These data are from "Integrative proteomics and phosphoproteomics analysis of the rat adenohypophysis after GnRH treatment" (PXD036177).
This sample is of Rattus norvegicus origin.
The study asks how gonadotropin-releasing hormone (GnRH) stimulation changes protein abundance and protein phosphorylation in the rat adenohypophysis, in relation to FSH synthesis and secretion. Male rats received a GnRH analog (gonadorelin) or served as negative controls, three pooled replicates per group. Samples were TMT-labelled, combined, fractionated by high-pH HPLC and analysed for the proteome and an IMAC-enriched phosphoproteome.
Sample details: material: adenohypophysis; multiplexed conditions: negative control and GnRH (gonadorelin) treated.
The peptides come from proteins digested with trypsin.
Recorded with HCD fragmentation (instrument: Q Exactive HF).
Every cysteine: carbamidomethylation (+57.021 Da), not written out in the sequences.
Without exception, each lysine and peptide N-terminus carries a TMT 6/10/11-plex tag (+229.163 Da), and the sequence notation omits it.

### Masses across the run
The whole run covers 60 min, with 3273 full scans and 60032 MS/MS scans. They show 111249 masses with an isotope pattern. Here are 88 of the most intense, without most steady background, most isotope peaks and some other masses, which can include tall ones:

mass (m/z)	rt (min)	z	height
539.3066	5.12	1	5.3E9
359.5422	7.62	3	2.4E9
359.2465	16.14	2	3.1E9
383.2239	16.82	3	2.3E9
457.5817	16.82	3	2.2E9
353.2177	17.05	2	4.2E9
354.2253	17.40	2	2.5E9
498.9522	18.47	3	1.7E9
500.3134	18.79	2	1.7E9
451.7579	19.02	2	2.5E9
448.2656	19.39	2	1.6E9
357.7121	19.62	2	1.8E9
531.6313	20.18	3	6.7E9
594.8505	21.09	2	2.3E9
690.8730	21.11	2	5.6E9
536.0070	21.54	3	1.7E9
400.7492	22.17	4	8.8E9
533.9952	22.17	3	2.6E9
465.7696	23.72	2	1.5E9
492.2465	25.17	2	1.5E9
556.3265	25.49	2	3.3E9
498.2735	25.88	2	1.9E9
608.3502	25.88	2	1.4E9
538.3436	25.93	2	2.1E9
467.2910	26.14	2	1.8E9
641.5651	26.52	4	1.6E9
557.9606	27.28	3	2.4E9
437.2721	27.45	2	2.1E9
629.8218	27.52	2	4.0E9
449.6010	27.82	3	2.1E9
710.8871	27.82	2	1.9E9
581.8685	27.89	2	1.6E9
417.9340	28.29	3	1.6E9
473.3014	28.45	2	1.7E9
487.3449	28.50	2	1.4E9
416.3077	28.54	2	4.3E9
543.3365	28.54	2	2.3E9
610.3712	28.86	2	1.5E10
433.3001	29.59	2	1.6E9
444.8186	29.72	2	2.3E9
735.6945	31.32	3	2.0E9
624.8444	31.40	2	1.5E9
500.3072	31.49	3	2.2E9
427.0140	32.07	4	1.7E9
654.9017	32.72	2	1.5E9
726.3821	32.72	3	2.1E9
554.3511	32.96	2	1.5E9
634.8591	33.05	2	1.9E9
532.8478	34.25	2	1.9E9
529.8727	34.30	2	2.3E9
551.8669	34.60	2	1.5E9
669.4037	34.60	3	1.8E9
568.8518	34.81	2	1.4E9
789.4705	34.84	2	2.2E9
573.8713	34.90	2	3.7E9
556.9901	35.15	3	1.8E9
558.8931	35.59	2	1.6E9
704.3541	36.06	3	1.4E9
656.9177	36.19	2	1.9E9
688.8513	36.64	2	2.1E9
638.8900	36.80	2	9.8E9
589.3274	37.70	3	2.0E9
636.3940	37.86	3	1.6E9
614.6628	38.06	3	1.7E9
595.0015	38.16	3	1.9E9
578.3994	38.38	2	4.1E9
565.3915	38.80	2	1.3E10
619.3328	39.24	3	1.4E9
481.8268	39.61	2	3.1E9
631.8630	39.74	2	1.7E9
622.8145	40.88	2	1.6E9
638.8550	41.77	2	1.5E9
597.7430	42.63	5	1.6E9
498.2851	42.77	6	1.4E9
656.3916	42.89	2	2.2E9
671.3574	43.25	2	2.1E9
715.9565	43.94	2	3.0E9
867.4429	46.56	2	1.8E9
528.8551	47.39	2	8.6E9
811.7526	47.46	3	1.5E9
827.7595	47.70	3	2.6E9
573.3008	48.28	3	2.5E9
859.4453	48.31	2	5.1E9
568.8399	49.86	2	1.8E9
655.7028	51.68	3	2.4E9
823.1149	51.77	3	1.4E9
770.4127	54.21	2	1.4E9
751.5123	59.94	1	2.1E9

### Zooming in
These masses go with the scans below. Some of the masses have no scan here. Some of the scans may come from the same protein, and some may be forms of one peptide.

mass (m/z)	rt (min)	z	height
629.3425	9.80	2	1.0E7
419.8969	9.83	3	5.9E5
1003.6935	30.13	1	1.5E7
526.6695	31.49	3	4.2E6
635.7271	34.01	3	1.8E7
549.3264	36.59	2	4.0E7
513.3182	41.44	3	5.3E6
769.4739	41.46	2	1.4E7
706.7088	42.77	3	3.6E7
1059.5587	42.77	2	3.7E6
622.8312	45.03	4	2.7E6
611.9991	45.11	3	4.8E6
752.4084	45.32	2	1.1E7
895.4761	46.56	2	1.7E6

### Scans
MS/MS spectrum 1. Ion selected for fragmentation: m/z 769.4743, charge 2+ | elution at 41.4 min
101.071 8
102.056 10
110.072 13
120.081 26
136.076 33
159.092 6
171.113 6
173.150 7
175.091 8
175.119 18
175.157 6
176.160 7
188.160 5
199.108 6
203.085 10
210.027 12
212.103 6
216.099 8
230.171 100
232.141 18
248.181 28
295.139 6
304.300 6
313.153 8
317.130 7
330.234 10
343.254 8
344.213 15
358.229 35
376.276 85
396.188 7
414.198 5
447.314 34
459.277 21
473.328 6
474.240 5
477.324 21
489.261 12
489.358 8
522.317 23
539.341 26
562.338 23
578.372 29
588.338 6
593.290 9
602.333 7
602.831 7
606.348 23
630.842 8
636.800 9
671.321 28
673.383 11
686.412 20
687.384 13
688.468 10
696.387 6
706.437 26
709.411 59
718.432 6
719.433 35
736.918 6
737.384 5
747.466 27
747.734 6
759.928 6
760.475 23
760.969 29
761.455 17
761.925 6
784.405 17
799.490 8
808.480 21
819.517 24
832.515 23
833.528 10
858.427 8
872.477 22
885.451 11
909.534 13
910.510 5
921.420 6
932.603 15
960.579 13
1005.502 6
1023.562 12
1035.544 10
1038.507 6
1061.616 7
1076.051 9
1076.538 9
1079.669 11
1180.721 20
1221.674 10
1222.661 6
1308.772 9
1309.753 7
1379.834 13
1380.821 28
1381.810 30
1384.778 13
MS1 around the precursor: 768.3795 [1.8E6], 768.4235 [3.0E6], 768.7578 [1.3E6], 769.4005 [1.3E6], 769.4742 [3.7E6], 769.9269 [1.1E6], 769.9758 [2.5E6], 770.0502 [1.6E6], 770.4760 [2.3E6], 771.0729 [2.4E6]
Explained peaks:
* 376.276 = y1 +K
* 477.324 = y2 +T
* 578.372 = y3 +T
* 706.437 = y4 +Q
* 819.517 = y5 +L
* 932.603 = y6 +L
* 1079.669 = y7 +F
* 1180.721 = y8 +T
* 358.229 = b1 +Q
* 459.277 = b2 +T
* 606.348 = b3 +F
* 719.433 = b4 +L
* 832.515 = b5 +L
* 960.579 = b6 +Q
* 1061.616 = b7 +T
* 588.338 = b3-H2O
* 330.234 = a1
* 760.475 = precursor-H2O(2+)
* 760.969 = precursor-NH3(2+)
* 101.071 = imm. Q
* 120.081 = imm. F
* 230.171 = cleaved tag
Interpretation: QTFLLQTTK (near certain, 99%)
Protein: Metastasis-associated gene family, member 2 (Mta2, B2GV01)

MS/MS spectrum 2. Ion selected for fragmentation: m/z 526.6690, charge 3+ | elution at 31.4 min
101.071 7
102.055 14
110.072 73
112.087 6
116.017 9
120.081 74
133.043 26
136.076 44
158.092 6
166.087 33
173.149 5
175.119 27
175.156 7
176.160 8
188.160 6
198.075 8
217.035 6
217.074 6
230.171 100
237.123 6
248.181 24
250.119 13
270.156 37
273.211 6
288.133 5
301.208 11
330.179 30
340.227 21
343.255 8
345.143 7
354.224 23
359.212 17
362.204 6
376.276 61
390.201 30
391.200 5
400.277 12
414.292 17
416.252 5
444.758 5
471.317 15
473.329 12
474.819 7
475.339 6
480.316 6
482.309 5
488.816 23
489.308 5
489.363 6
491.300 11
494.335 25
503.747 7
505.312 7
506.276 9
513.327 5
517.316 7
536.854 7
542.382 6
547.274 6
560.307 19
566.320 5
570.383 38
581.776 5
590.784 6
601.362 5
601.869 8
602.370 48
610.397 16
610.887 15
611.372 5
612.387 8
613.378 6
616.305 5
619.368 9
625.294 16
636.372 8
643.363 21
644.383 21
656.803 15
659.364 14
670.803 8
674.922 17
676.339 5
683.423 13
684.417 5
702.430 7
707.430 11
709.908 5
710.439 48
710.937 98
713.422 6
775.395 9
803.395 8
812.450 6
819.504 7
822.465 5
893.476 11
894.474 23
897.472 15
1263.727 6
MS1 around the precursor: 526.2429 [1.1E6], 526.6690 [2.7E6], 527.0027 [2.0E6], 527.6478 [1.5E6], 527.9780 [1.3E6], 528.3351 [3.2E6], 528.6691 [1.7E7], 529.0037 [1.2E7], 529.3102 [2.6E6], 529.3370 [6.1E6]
Explained peaks:
* 376.276 = y1 +K
* 505.312 = y2 +E
* 602.370 = y3 +P
* 480.316 = y4(2+) +K
* 536.854 = y5(2+) +L
* 610.397 = y6(2+) +F
* 359.212 = b1 +E
* 506.276 = b2 +F
* 619.368 = b3 +L
* 488.816 = b4(2+) +K
* 601.869 = b6(2+) +PE
* 471.317 = y4-H2O(2+)
* 601.362 = b3-H2O
* 102.055 = imm. E
* 120.081 = imm. F
* 230.171 = cleaved tag
Interpretation: EFLKPEK (near certain, 99%)
Protein: Prolyl 3-hydroxylase OGFOD1 (Ogfod1, A0ABK0M6J4)

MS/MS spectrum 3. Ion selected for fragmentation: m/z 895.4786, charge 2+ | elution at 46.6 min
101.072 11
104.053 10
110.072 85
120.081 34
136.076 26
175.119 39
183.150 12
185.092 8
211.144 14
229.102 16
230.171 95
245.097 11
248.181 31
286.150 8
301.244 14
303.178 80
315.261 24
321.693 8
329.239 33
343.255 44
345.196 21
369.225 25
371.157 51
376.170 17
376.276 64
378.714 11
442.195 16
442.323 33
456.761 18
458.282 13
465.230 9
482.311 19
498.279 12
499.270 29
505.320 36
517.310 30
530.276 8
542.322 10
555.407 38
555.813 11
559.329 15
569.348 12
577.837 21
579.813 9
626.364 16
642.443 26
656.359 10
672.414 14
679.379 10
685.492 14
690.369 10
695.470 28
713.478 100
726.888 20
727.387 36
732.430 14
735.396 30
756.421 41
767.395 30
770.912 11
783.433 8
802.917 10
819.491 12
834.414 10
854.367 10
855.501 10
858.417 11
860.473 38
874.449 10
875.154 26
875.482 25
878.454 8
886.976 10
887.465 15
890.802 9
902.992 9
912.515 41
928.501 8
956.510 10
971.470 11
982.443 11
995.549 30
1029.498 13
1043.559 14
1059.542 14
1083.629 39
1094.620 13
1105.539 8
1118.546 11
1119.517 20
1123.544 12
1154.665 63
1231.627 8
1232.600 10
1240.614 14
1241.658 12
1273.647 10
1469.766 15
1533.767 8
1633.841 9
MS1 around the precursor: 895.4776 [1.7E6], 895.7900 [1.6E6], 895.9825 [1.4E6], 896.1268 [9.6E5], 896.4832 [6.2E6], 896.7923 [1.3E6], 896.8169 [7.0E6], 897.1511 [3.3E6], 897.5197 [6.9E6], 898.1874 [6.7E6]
Explained peaks:
* 175.119 = y1 +R
* 303.178 = y2 +Q
* 517.310 = y4 +TL
* 834.414 = y7 +AMD
* 971.470 = y8 +H
* 1118.546 = y9 +F
* 1231.627 = y10 +L
* 345.196 = b1 +D
* 458.282 = b2 +I
* 559.329 = b3 +T
* 672.414 = b4 +L
* 579.813 = b8(2+)
* 1273.647 = b9 +D
* 286.150 = y2-NH3
* 1469.766 = b11-H2O
* 499.270 = internal-TLFH
* 101.072 = imm. Q
* 104.053 = imm. M
* 110.072 = imm. H
* 120.081 = imm. F
* 230.171 = cleaved tag
Interpretation: DITLFHAMDTLQR (near certain, 99%)
Protein: Metastasis-associated gene family, member 2 (Mta2, B2GV01)

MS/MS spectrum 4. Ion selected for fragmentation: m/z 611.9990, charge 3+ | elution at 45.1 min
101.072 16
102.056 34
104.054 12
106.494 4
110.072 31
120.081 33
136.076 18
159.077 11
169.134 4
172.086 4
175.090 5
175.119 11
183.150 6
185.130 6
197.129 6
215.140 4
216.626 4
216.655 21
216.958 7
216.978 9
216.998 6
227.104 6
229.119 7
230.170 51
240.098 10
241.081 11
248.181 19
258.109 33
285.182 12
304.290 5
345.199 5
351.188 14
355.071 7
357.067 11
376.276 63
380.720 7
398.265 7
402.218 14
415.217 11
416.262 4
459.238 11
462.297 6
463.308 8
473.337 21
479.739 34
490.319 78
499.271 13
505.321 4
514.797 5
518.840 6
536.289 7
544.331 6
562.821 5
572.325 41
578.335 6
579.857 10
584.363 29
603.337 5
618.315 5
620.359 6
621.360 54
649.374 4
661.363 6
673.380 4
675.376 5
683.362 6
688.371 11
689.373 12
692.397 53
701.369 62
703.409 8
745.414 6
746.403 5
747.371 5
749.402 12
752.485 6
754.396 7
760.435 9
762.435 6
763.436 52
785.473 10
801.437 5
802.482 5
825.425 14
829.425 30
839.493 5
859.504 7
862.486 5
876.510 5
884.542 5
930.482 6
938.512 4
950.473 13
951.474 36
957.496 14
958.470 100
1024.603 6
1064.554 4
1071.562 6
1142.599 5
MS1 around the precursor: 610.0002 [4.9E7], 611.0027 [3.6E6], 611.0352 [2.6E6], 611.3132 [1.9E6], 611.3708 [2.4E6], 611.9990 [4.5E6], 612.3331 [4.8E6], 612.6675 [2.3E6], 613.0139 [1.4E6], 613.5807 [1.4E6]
Explained peaks:
* 376.276 = y1 +K
* 490.319 = y2 +N
* 621.360 = y3 +M
* 692.397 = y4 +A
* 763.436 = y5 +A
* 876.510 = y6 +I
* 688.371 = y10(2+)
* 345.199 = b1 +D
* 459.238 = b2 +N
* 572.325 = b3 +L
* 701.369 = b4 +E
* 829.425 = b5 +Q
* 958.470 = b6 +E
* 1071.562 = b7 +I
* 1142.599 = b8 +A
* 675.376 = y4-NH3
* 746.403 = y5-NH3
* 683.362 = b4-H2O
* 544.331 = a3
* 801.437 = a5
* 185.130 = internal-IA
* 240.098 = internal-EQ-H2O
* 258.109 = internal-EQ
* 101.072 = imm. Q
* 102.056 = imm. E
* 104.054 = imm. M
* 230.170 = cleaved tag
Interpretation: DNLEQEIAAMNK (near certain, 99%)
Protein: Mitofusin-2 (Mfn2, Q8R500)

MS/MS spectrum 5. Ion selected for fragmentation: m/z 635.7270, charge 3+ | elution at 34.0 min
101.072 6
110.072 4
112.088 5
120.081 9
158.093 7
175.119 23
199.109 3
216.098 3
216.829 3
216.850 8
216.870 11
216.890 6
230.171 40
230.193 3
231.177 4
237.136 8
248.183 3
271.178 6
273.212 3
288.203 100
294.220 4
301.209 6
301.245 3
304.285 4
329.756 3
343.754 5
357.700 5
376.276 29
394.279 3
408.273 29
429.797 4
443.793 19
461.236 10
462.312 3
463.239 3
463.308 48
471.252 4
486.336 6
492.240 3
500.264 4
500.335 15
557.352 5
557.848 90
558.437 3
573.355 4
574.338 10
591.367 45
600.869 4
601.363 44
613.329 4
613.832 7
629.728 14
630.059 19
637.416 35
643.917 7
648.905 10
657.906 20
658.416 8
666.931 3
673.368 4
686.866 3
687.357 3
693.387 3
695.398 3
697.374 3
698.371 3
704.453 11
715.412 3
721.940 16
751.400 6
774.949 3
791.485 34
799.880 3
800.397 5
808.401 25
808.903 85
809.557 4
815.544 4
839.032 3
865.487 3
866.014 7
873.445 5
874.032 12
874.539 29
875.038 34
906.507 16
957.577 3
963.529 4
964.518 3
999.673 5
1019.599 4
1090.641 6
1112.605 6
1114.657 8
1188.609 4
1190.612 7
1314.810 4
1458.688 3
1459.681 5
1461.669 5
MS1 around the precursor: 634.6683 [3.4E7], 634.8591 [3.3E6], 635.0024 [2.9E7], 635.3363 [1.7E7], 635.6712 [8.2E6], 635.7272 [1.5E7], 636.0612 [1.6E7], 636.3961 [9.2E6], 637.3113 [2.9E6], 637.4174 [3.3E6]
Explained peaks:
* 376.276 = y1 +K
* 463.308 = y2 +S
* 591.367 = y3 +Q
* 704.453 = y4 +L
* 791.485 = y5 +S
* 906.507 = y6 +D
* 1019.599 = y7 +L
* 1090.641 = y8 +A
* 294.220 = b1(2+) +K
* 343.754 = b2(2+) +V
* 815.544 = b3 +E
* 408.273 = b3(2+)
* 443.793 = b4(2+) +A
* 999.673 = b5 +L
* 500.335 = b5(2+)
* 557.848 = b6(2+) +D
* 601.363 = b7(2+) +S
* 1314.810 = b8 +L
* 657.906 = b8(2+)
* 721.940 = b9(2+) +Q
* 573.355 = y3-H2O
* 574.338 = y3-NH3
* 648.905 = b8-H2O(2+)
* 629.728 = precursor-H2O(3+)
* 630.059 = precursor-NH3(3+)
* 216.098 = internal-QS
* 101.072 = imm. Q
* 230.171 = cleaved tag
Interpretation: KVEALDSLQSK (near certain, 99%)
Protein: Mitofusin-2 (Mfn2, Q8R500)

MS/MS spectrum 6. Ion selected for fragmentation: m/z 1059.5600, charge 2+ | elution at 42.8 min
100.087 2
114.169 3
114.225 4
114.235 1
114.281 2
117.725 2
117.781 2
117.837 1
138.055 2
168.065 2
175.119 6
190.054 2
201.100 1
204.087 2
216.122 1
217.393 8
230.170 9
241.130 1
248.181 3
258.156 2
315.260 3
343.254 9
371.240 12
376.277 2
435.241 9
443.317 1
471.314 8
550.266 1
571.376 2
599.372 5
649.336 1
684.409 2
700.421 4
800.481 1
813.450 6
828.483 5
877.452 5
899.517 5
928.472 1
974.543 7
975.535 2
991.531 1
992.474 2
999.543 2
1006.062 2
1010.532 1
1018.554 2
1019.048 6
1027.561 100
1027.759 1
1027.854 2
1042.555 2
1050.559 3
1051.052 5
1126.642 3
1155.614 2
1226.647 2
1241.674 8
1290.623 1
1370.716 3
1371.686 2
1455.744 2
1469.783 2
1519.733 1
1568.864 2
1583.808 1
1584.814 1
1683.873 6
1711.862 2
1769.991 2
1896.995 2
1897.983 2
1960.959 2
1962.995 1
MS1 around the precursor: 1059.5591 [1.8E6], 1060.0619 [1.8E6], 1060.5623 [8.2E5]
Explained peaks:
* 175.119 = y1 +R
* 435.241 = y3 +IM(ox)
* 550.266 = y4 +D
* 649.336 = y5 +V
* 877.452 = y7 +EV
* 992.474 = y8 +D
* 1290.623 = y11 +AQV
* 1519.733 = y13 +TQ
* 343.254 = b1 +L
* 471.314 = b2 +Q
* 599.372 = b3 +Q
* 700.421 = b4 +T
* 828.483 = b5 +Q
* 899.517 = b6 +A
* 1126.642 = b8 +QV
* 1241.674 = b9 +D
* 1370.716 = b10 +E
* 1469.783 = b11 +V
* 1568.864 = b12 +V
* 1683.873 = b13 +D
* 258.156 = y2-CH4SO
* 371.240 = y3-CH4SO
* 684.409 = y6-CH4SO
* 813.450 = y7-CH4SO
* 928.472 = y8-CH4SO
* 1226.647 = y11-CH4SO
* 1455.744 = y13-CH4SO
* 1583.808 = y14-CH4SO
* 1711.862 = y15-CH4SO
* 315.260 = a1
* 443.317 = a2
* 571.376 = a3
* 800.481 = a5
* 1027.561 = precursor-CH4SO(2+)
* 1050.559 = precursor-H2O(2+)
* 1051.052 = precursor-NH3(2+)
* 230.170 = cleaved tag
* 1584.814 = y14-CH4SO M+1
Interpretation: LQQTQAQVDEVVDIM(ox)R (near certain, 99%)
Protein: Vesicle-associated membrane protein 2 (Vamp2, P63045)

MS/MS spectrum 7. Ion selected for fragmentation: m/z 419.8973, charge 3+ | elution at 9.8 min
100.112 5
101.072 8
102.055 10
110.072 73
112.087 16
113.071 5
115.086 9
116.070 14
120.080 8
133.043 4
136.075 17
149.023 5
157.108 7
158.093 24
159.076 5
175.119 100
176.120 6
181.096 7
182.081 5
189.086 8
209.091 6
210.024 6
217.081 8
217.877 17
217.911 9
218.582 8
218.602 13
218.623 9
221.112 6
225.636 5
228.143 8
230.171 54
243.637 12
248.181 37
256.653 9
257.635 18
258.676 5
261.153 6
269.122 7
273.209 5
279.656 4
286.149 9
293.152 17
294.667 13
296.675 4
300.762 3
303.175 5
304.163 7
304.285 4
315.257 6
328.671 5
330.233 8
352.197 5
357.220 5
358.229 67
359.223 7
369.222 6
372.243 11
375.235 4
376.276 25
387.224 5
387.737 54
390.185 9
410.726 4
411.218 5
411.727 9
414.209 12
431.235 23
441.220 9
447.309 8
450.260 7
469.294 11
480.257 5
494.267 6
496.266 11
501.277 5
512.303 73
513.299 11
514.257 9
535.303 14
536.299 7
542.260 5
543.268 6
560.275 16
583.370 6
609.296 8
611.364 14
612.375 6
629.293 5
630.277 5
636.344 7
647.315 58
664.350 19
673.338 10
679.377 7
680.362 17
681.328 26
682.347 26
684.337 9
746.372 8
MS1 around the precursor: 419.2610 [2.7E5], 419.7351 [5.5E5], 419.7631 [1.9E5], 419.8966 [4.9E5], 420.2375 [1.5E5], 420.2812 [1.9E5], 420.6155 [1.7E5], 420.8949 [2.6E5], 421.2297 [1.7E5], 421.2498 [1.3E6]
Explained peaks:
* 175.119 = y1 +R
* 303.175 = y2 +Q
* 431.235 = y3 +Q
* 560.275 = y4 +E
* 647.315 = y5 +S
* 746.372 = y6 +V
* 358.229 = b1 +Q
* 512.303 = b3 +PG
* 611.364 = b4 +V
* 157.108 = y1-H2O
* 158.093 = y1-NH3
* 286.149 = y2-NH3
* 414.209 = y3-NH3
* 542.260 = y4-H2O
* 629.293 = y5-H2O
* 630.277 = y5-NH3
* 330.233 = a1
* 583.370 = a4
* 101.072 = imm. Q
* 102.055 = imm. E
* 112.087 = imm. R-NH3
* 230.171 = cleaved tag
Interpretation: QPGVSEQQR (near certain, 99%)
Protein: Metastasis-associated gene family, member 2 (Mta2, B2GV01)

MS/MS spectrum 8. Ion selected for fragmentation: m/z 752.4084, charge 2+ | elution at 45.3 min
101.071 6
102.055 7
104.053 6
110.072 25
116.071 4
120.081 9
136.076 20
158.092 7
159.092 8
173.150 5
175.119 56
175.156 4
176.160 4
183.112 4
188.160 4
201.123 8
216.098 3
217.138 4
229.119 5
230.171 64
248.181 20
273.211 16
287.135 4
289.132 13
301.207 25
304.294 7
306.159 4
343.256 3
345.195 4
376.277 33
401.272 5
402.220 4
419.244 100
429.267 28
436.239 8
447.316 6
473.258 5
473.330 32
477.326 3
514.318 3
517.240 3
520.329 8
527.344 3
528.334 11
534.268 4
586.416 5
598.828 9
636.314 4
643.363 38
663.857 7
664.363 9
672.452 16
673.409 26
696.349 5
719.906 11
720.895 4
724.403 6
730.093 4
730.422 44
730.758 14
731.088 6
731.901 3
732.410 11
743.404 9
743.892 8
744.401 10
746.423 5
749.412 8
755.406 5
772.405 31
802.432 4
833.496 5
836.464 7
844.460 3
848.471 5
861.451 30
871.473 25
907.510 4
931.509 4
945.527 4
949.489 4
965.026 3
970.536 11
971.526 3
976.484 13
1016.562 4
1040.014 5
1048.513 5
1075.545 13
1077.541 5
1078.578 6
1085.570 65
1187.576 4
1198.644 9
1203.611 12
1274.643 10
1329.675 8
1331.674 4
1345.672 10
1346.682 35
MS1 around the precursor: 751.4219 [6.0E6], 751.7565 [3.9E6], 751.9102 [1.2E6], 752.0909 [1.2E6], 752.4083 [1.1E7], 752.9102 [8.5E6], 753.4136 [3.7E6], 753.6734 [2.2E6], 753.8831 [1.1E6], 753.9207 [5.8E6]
Explained peaks:
* 175.119 = y1 +R
* 306.159 = y2 +M
* 419.244 = y3 +I
* 534.268 = y4 +D
* 732.410 = y6 +VV
* 861.451 = y7 +E
* 976.484 = y8 +D
* 1075.545 = y9 +V
* 1203.611 = y10 +Q
* 301.207 = b1 +A
* 429.267 = b2 +Q
* 528.334 = b3 +V
* 643.363 = b4 +D
* 772.405 = b5 +E
* 871.473 = b6 +V
* 970.536 = b7 +V
* 1085.570 = b8 +D
* 1198.644 = b9 +I
* 158.092 = y1-NH3
* 289.132 = y2-NH3
* 402.220 = y3-NH3
* 517.240 = y4-NH3
* 273.211 = a1
* 401.272 = a2
* 743.404 = precursor-H2O(2+)
* 743.892 = precursor-NH3(2+)
* 201.123 = internal-EV-CO
* 229.119 = internal-EV
* 101.071 = imm. Q
* 102.055 = imm. E
* 104.053 = imm. M
* 230.171 = cleaved tag
Interpretation: AQVDEVVDIMR (near certain, 99%)
Protein: Vesicle-associated membrane protein 2 (Vamp2, P63045)

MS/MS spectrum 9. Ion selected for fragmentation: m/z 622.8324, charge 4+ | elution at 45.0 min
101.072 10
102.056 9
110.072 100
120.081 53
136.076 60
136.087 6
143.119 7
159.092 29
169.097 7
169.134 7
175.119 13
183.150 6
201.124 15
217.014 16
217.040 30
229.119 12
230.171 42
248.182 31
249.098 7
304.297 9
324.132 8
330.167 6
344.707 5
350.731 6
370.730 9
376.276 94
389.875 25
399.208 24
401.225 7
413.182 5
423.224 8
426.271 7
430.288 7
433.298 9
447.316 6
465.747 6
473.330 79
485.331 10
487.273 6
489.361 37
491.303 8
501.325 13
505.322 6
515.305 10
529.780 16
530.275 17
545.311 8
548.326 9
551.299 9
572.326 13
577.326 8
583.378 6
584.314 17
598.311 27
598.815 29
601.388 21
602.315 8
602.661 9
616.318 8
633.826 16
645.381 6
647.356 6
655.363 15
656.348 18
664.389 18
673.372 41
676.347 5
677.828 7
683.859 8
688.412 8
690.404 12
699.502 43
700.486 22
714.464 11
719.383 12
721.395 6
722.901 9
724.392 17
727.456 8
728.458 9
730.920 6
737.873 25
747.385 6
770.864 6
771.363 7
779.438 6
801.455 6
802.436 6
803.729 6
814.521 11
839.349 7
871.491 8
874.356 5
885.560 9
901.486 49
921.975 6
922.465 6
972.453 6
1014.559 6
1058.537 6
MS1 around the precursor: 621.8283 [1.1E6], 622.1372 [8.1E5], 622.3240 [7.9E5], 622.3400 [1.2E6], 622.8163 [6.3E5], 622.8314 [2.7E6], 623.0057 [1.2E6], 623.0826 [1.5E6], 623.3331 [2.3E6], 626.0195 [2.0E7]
Explained peaks:
* 376.276 = y1 +K
* 473.330 = y2 +P
* 601.388 = y3 +Q
* 714.464 = y4 +L
* 426.271 = y5(2+) +H
* 656.348 = y9(2+)
* 737.873 = y10(2+) +Y
* 515.305 = b3 +DLG
* 572.326 = b4 +G
* 673.372 = b5 +T
* 901.486 = b7 +LD
* 1014.559 = b8 +L
* 583.378 = y3-H2O
* 655.363 = b5-H2O
* 430.288 = a2
* 645.381 = a5
* 330.167 = internal-TLD
* 101.072 = imm. Q
* 102.056 = imm. E
* 110.072 = imm. H
* 136.076 = imm. Y
* 230.171 = cleaved tag
Interpretation: DLGGTLDLYDTDEHLQPK (near certain, 99%)
Protein: Prolyl 3-hydroxylase OGFOD1 (Ogfod1, A0ABK0M6J4)

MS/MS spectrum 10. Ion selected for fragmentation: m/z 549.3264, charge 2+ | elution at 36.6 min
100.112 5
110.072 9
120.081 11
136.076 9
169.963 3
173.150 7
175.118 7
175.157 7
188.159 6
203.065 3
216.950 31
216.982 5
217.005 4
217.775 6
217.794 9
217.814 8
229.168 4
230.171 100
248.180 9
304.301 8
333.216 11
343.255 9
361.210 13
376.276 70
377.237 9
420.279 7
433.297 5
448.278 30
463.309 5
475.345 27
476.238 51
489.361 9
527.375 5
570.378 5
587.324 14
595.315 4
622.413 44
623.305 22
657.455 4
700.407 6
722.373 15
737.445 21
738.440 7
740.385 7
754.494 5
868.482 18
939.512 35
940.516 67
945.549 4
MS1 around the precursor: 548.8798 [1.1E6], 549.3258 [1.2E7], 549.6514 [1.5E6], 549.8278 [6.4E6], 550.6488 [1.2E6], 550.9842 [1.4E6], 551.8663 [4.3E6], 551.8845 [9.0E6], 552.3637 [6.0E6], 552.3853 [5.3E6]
Explained peaks: nothing assigned
Interpretation: unidentified

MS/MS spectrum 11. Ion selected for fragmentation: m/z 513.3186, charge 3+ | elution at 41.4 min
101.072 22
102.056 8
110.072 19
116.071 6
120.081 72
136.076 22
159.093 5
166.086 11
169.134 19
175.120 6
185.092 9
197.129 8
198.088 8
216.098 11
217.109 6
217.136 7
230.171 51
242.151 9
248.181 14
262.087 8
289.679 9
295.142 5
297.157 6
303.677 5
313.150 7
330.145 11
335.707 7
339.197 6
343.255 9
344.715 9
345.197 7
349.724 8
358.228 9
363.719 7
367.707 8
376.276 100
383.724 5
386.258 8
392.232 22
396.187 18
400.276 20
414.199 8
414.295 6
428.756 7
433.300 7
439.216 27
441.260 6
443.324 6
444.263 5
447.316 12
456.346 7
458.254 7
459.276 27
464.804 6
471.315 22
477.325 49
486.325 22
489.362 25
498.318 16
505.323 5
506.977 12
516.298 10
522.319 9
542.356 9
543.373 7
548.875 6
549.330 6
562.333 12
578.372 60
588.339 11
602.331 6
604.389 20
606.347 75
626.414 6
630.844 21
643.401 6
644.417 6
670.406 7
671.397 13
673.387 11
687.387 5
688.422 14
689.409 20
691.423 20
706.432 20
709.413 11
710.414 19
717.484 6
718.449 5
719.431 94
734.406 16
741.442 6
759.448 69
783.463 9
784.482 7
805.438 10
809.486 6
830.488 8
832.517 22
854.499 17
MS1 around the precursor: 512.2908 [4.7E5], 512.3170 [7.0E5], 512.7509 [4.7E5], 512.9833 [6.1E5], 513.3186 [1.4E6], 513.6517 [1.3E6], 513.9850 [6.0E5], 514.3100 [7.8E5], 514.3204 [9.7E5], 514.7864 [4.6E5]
The same neutral mass as scan 1, at another charge and at about the same time. The peaks in common include scan 1's b2, b3, b4, b5, y1, y2, y3 and y4.
Explained peaks:
* 376.276 = y1 +K
* 477.325 = y2 +T
* 578.372 = y3 +T
* 706.432 = y4 +Q
* 358.228 = b1 +Q
* 459.276 = b2 +T
* 606.347 = b3 +F
* 719.431 = b4 +L
* 832.517 = b5 +L
* 688.422 = y4-H2O
* 689.409 = y4-NH3
* 344.715 = y4-H2O(2+)
* 588.339 = b3-H2O
* 101.072 = imm. Q
* 120.081 = imm. F
* 230.171 = cleaved tag
Interpretation: QTFLLQTTK (near certain, 99%)
Protein: Metastasis-associated gene family, member 2 (Mta2, B2GV01)

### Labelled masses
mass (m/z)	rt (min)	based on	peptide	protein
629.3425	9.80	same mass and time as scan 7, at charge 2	QPGVSEQQR	Mta2
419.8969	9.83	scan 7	QPGVSEQQR	Mta2
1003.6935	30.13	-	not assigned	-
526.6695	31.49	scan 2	EFLKPEK	Ogfod1
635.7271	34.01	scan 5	KVEALDSLQSK	Mfn2
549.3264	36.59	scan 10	not assigned	-
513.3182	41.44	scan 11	QTFLLQTTK	Mta2
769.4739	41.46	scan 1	QTFLLQTTK	Mta2
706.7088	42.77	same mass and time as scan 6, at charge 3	LQQTQAQVDEVVDIM(ox)R	Vamp2
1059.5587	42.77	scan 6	LQQTQAQVDEVVDIM(ox)R	Vamp2
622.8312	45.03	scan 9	DLGGTLDLYDTDEHLQPK	Ogfod1
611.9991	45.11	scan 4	DNLEQEIAAMNK	Mfn2
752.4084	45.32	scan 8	AQVDEVVDIMR	Vamp2
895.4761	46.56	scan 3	DITLFHAMDTLQR	Mta2

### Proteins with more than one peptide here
- Scans 1, 3, 7 and 11: 3 peptides of Metastasis-associated gene family, member 2 (Mta2, B2GV01). These scans cover residues 72-80, 228-240 and 452-460 of its 668 residues.
- Scans 2 and 9: 2 peptides of Prolyl 3-hydroxylase OGFOD1 (Ogfod1, A0ABK0M6J4). These scans cover residues 177-194 and 297-303 of its 550 residues.
- Scans 4 and 5: 2 peptides of Mitofusin-2 (Mfn2, Q8R500). These scans cover residues 708-730 of its 757 residues.
- Scans 6 and 8: 2 peptides of Vesicle-associated membrane protein 2 (Vamp2, P63045). These scans cover residues 32-47 of its 116 residues.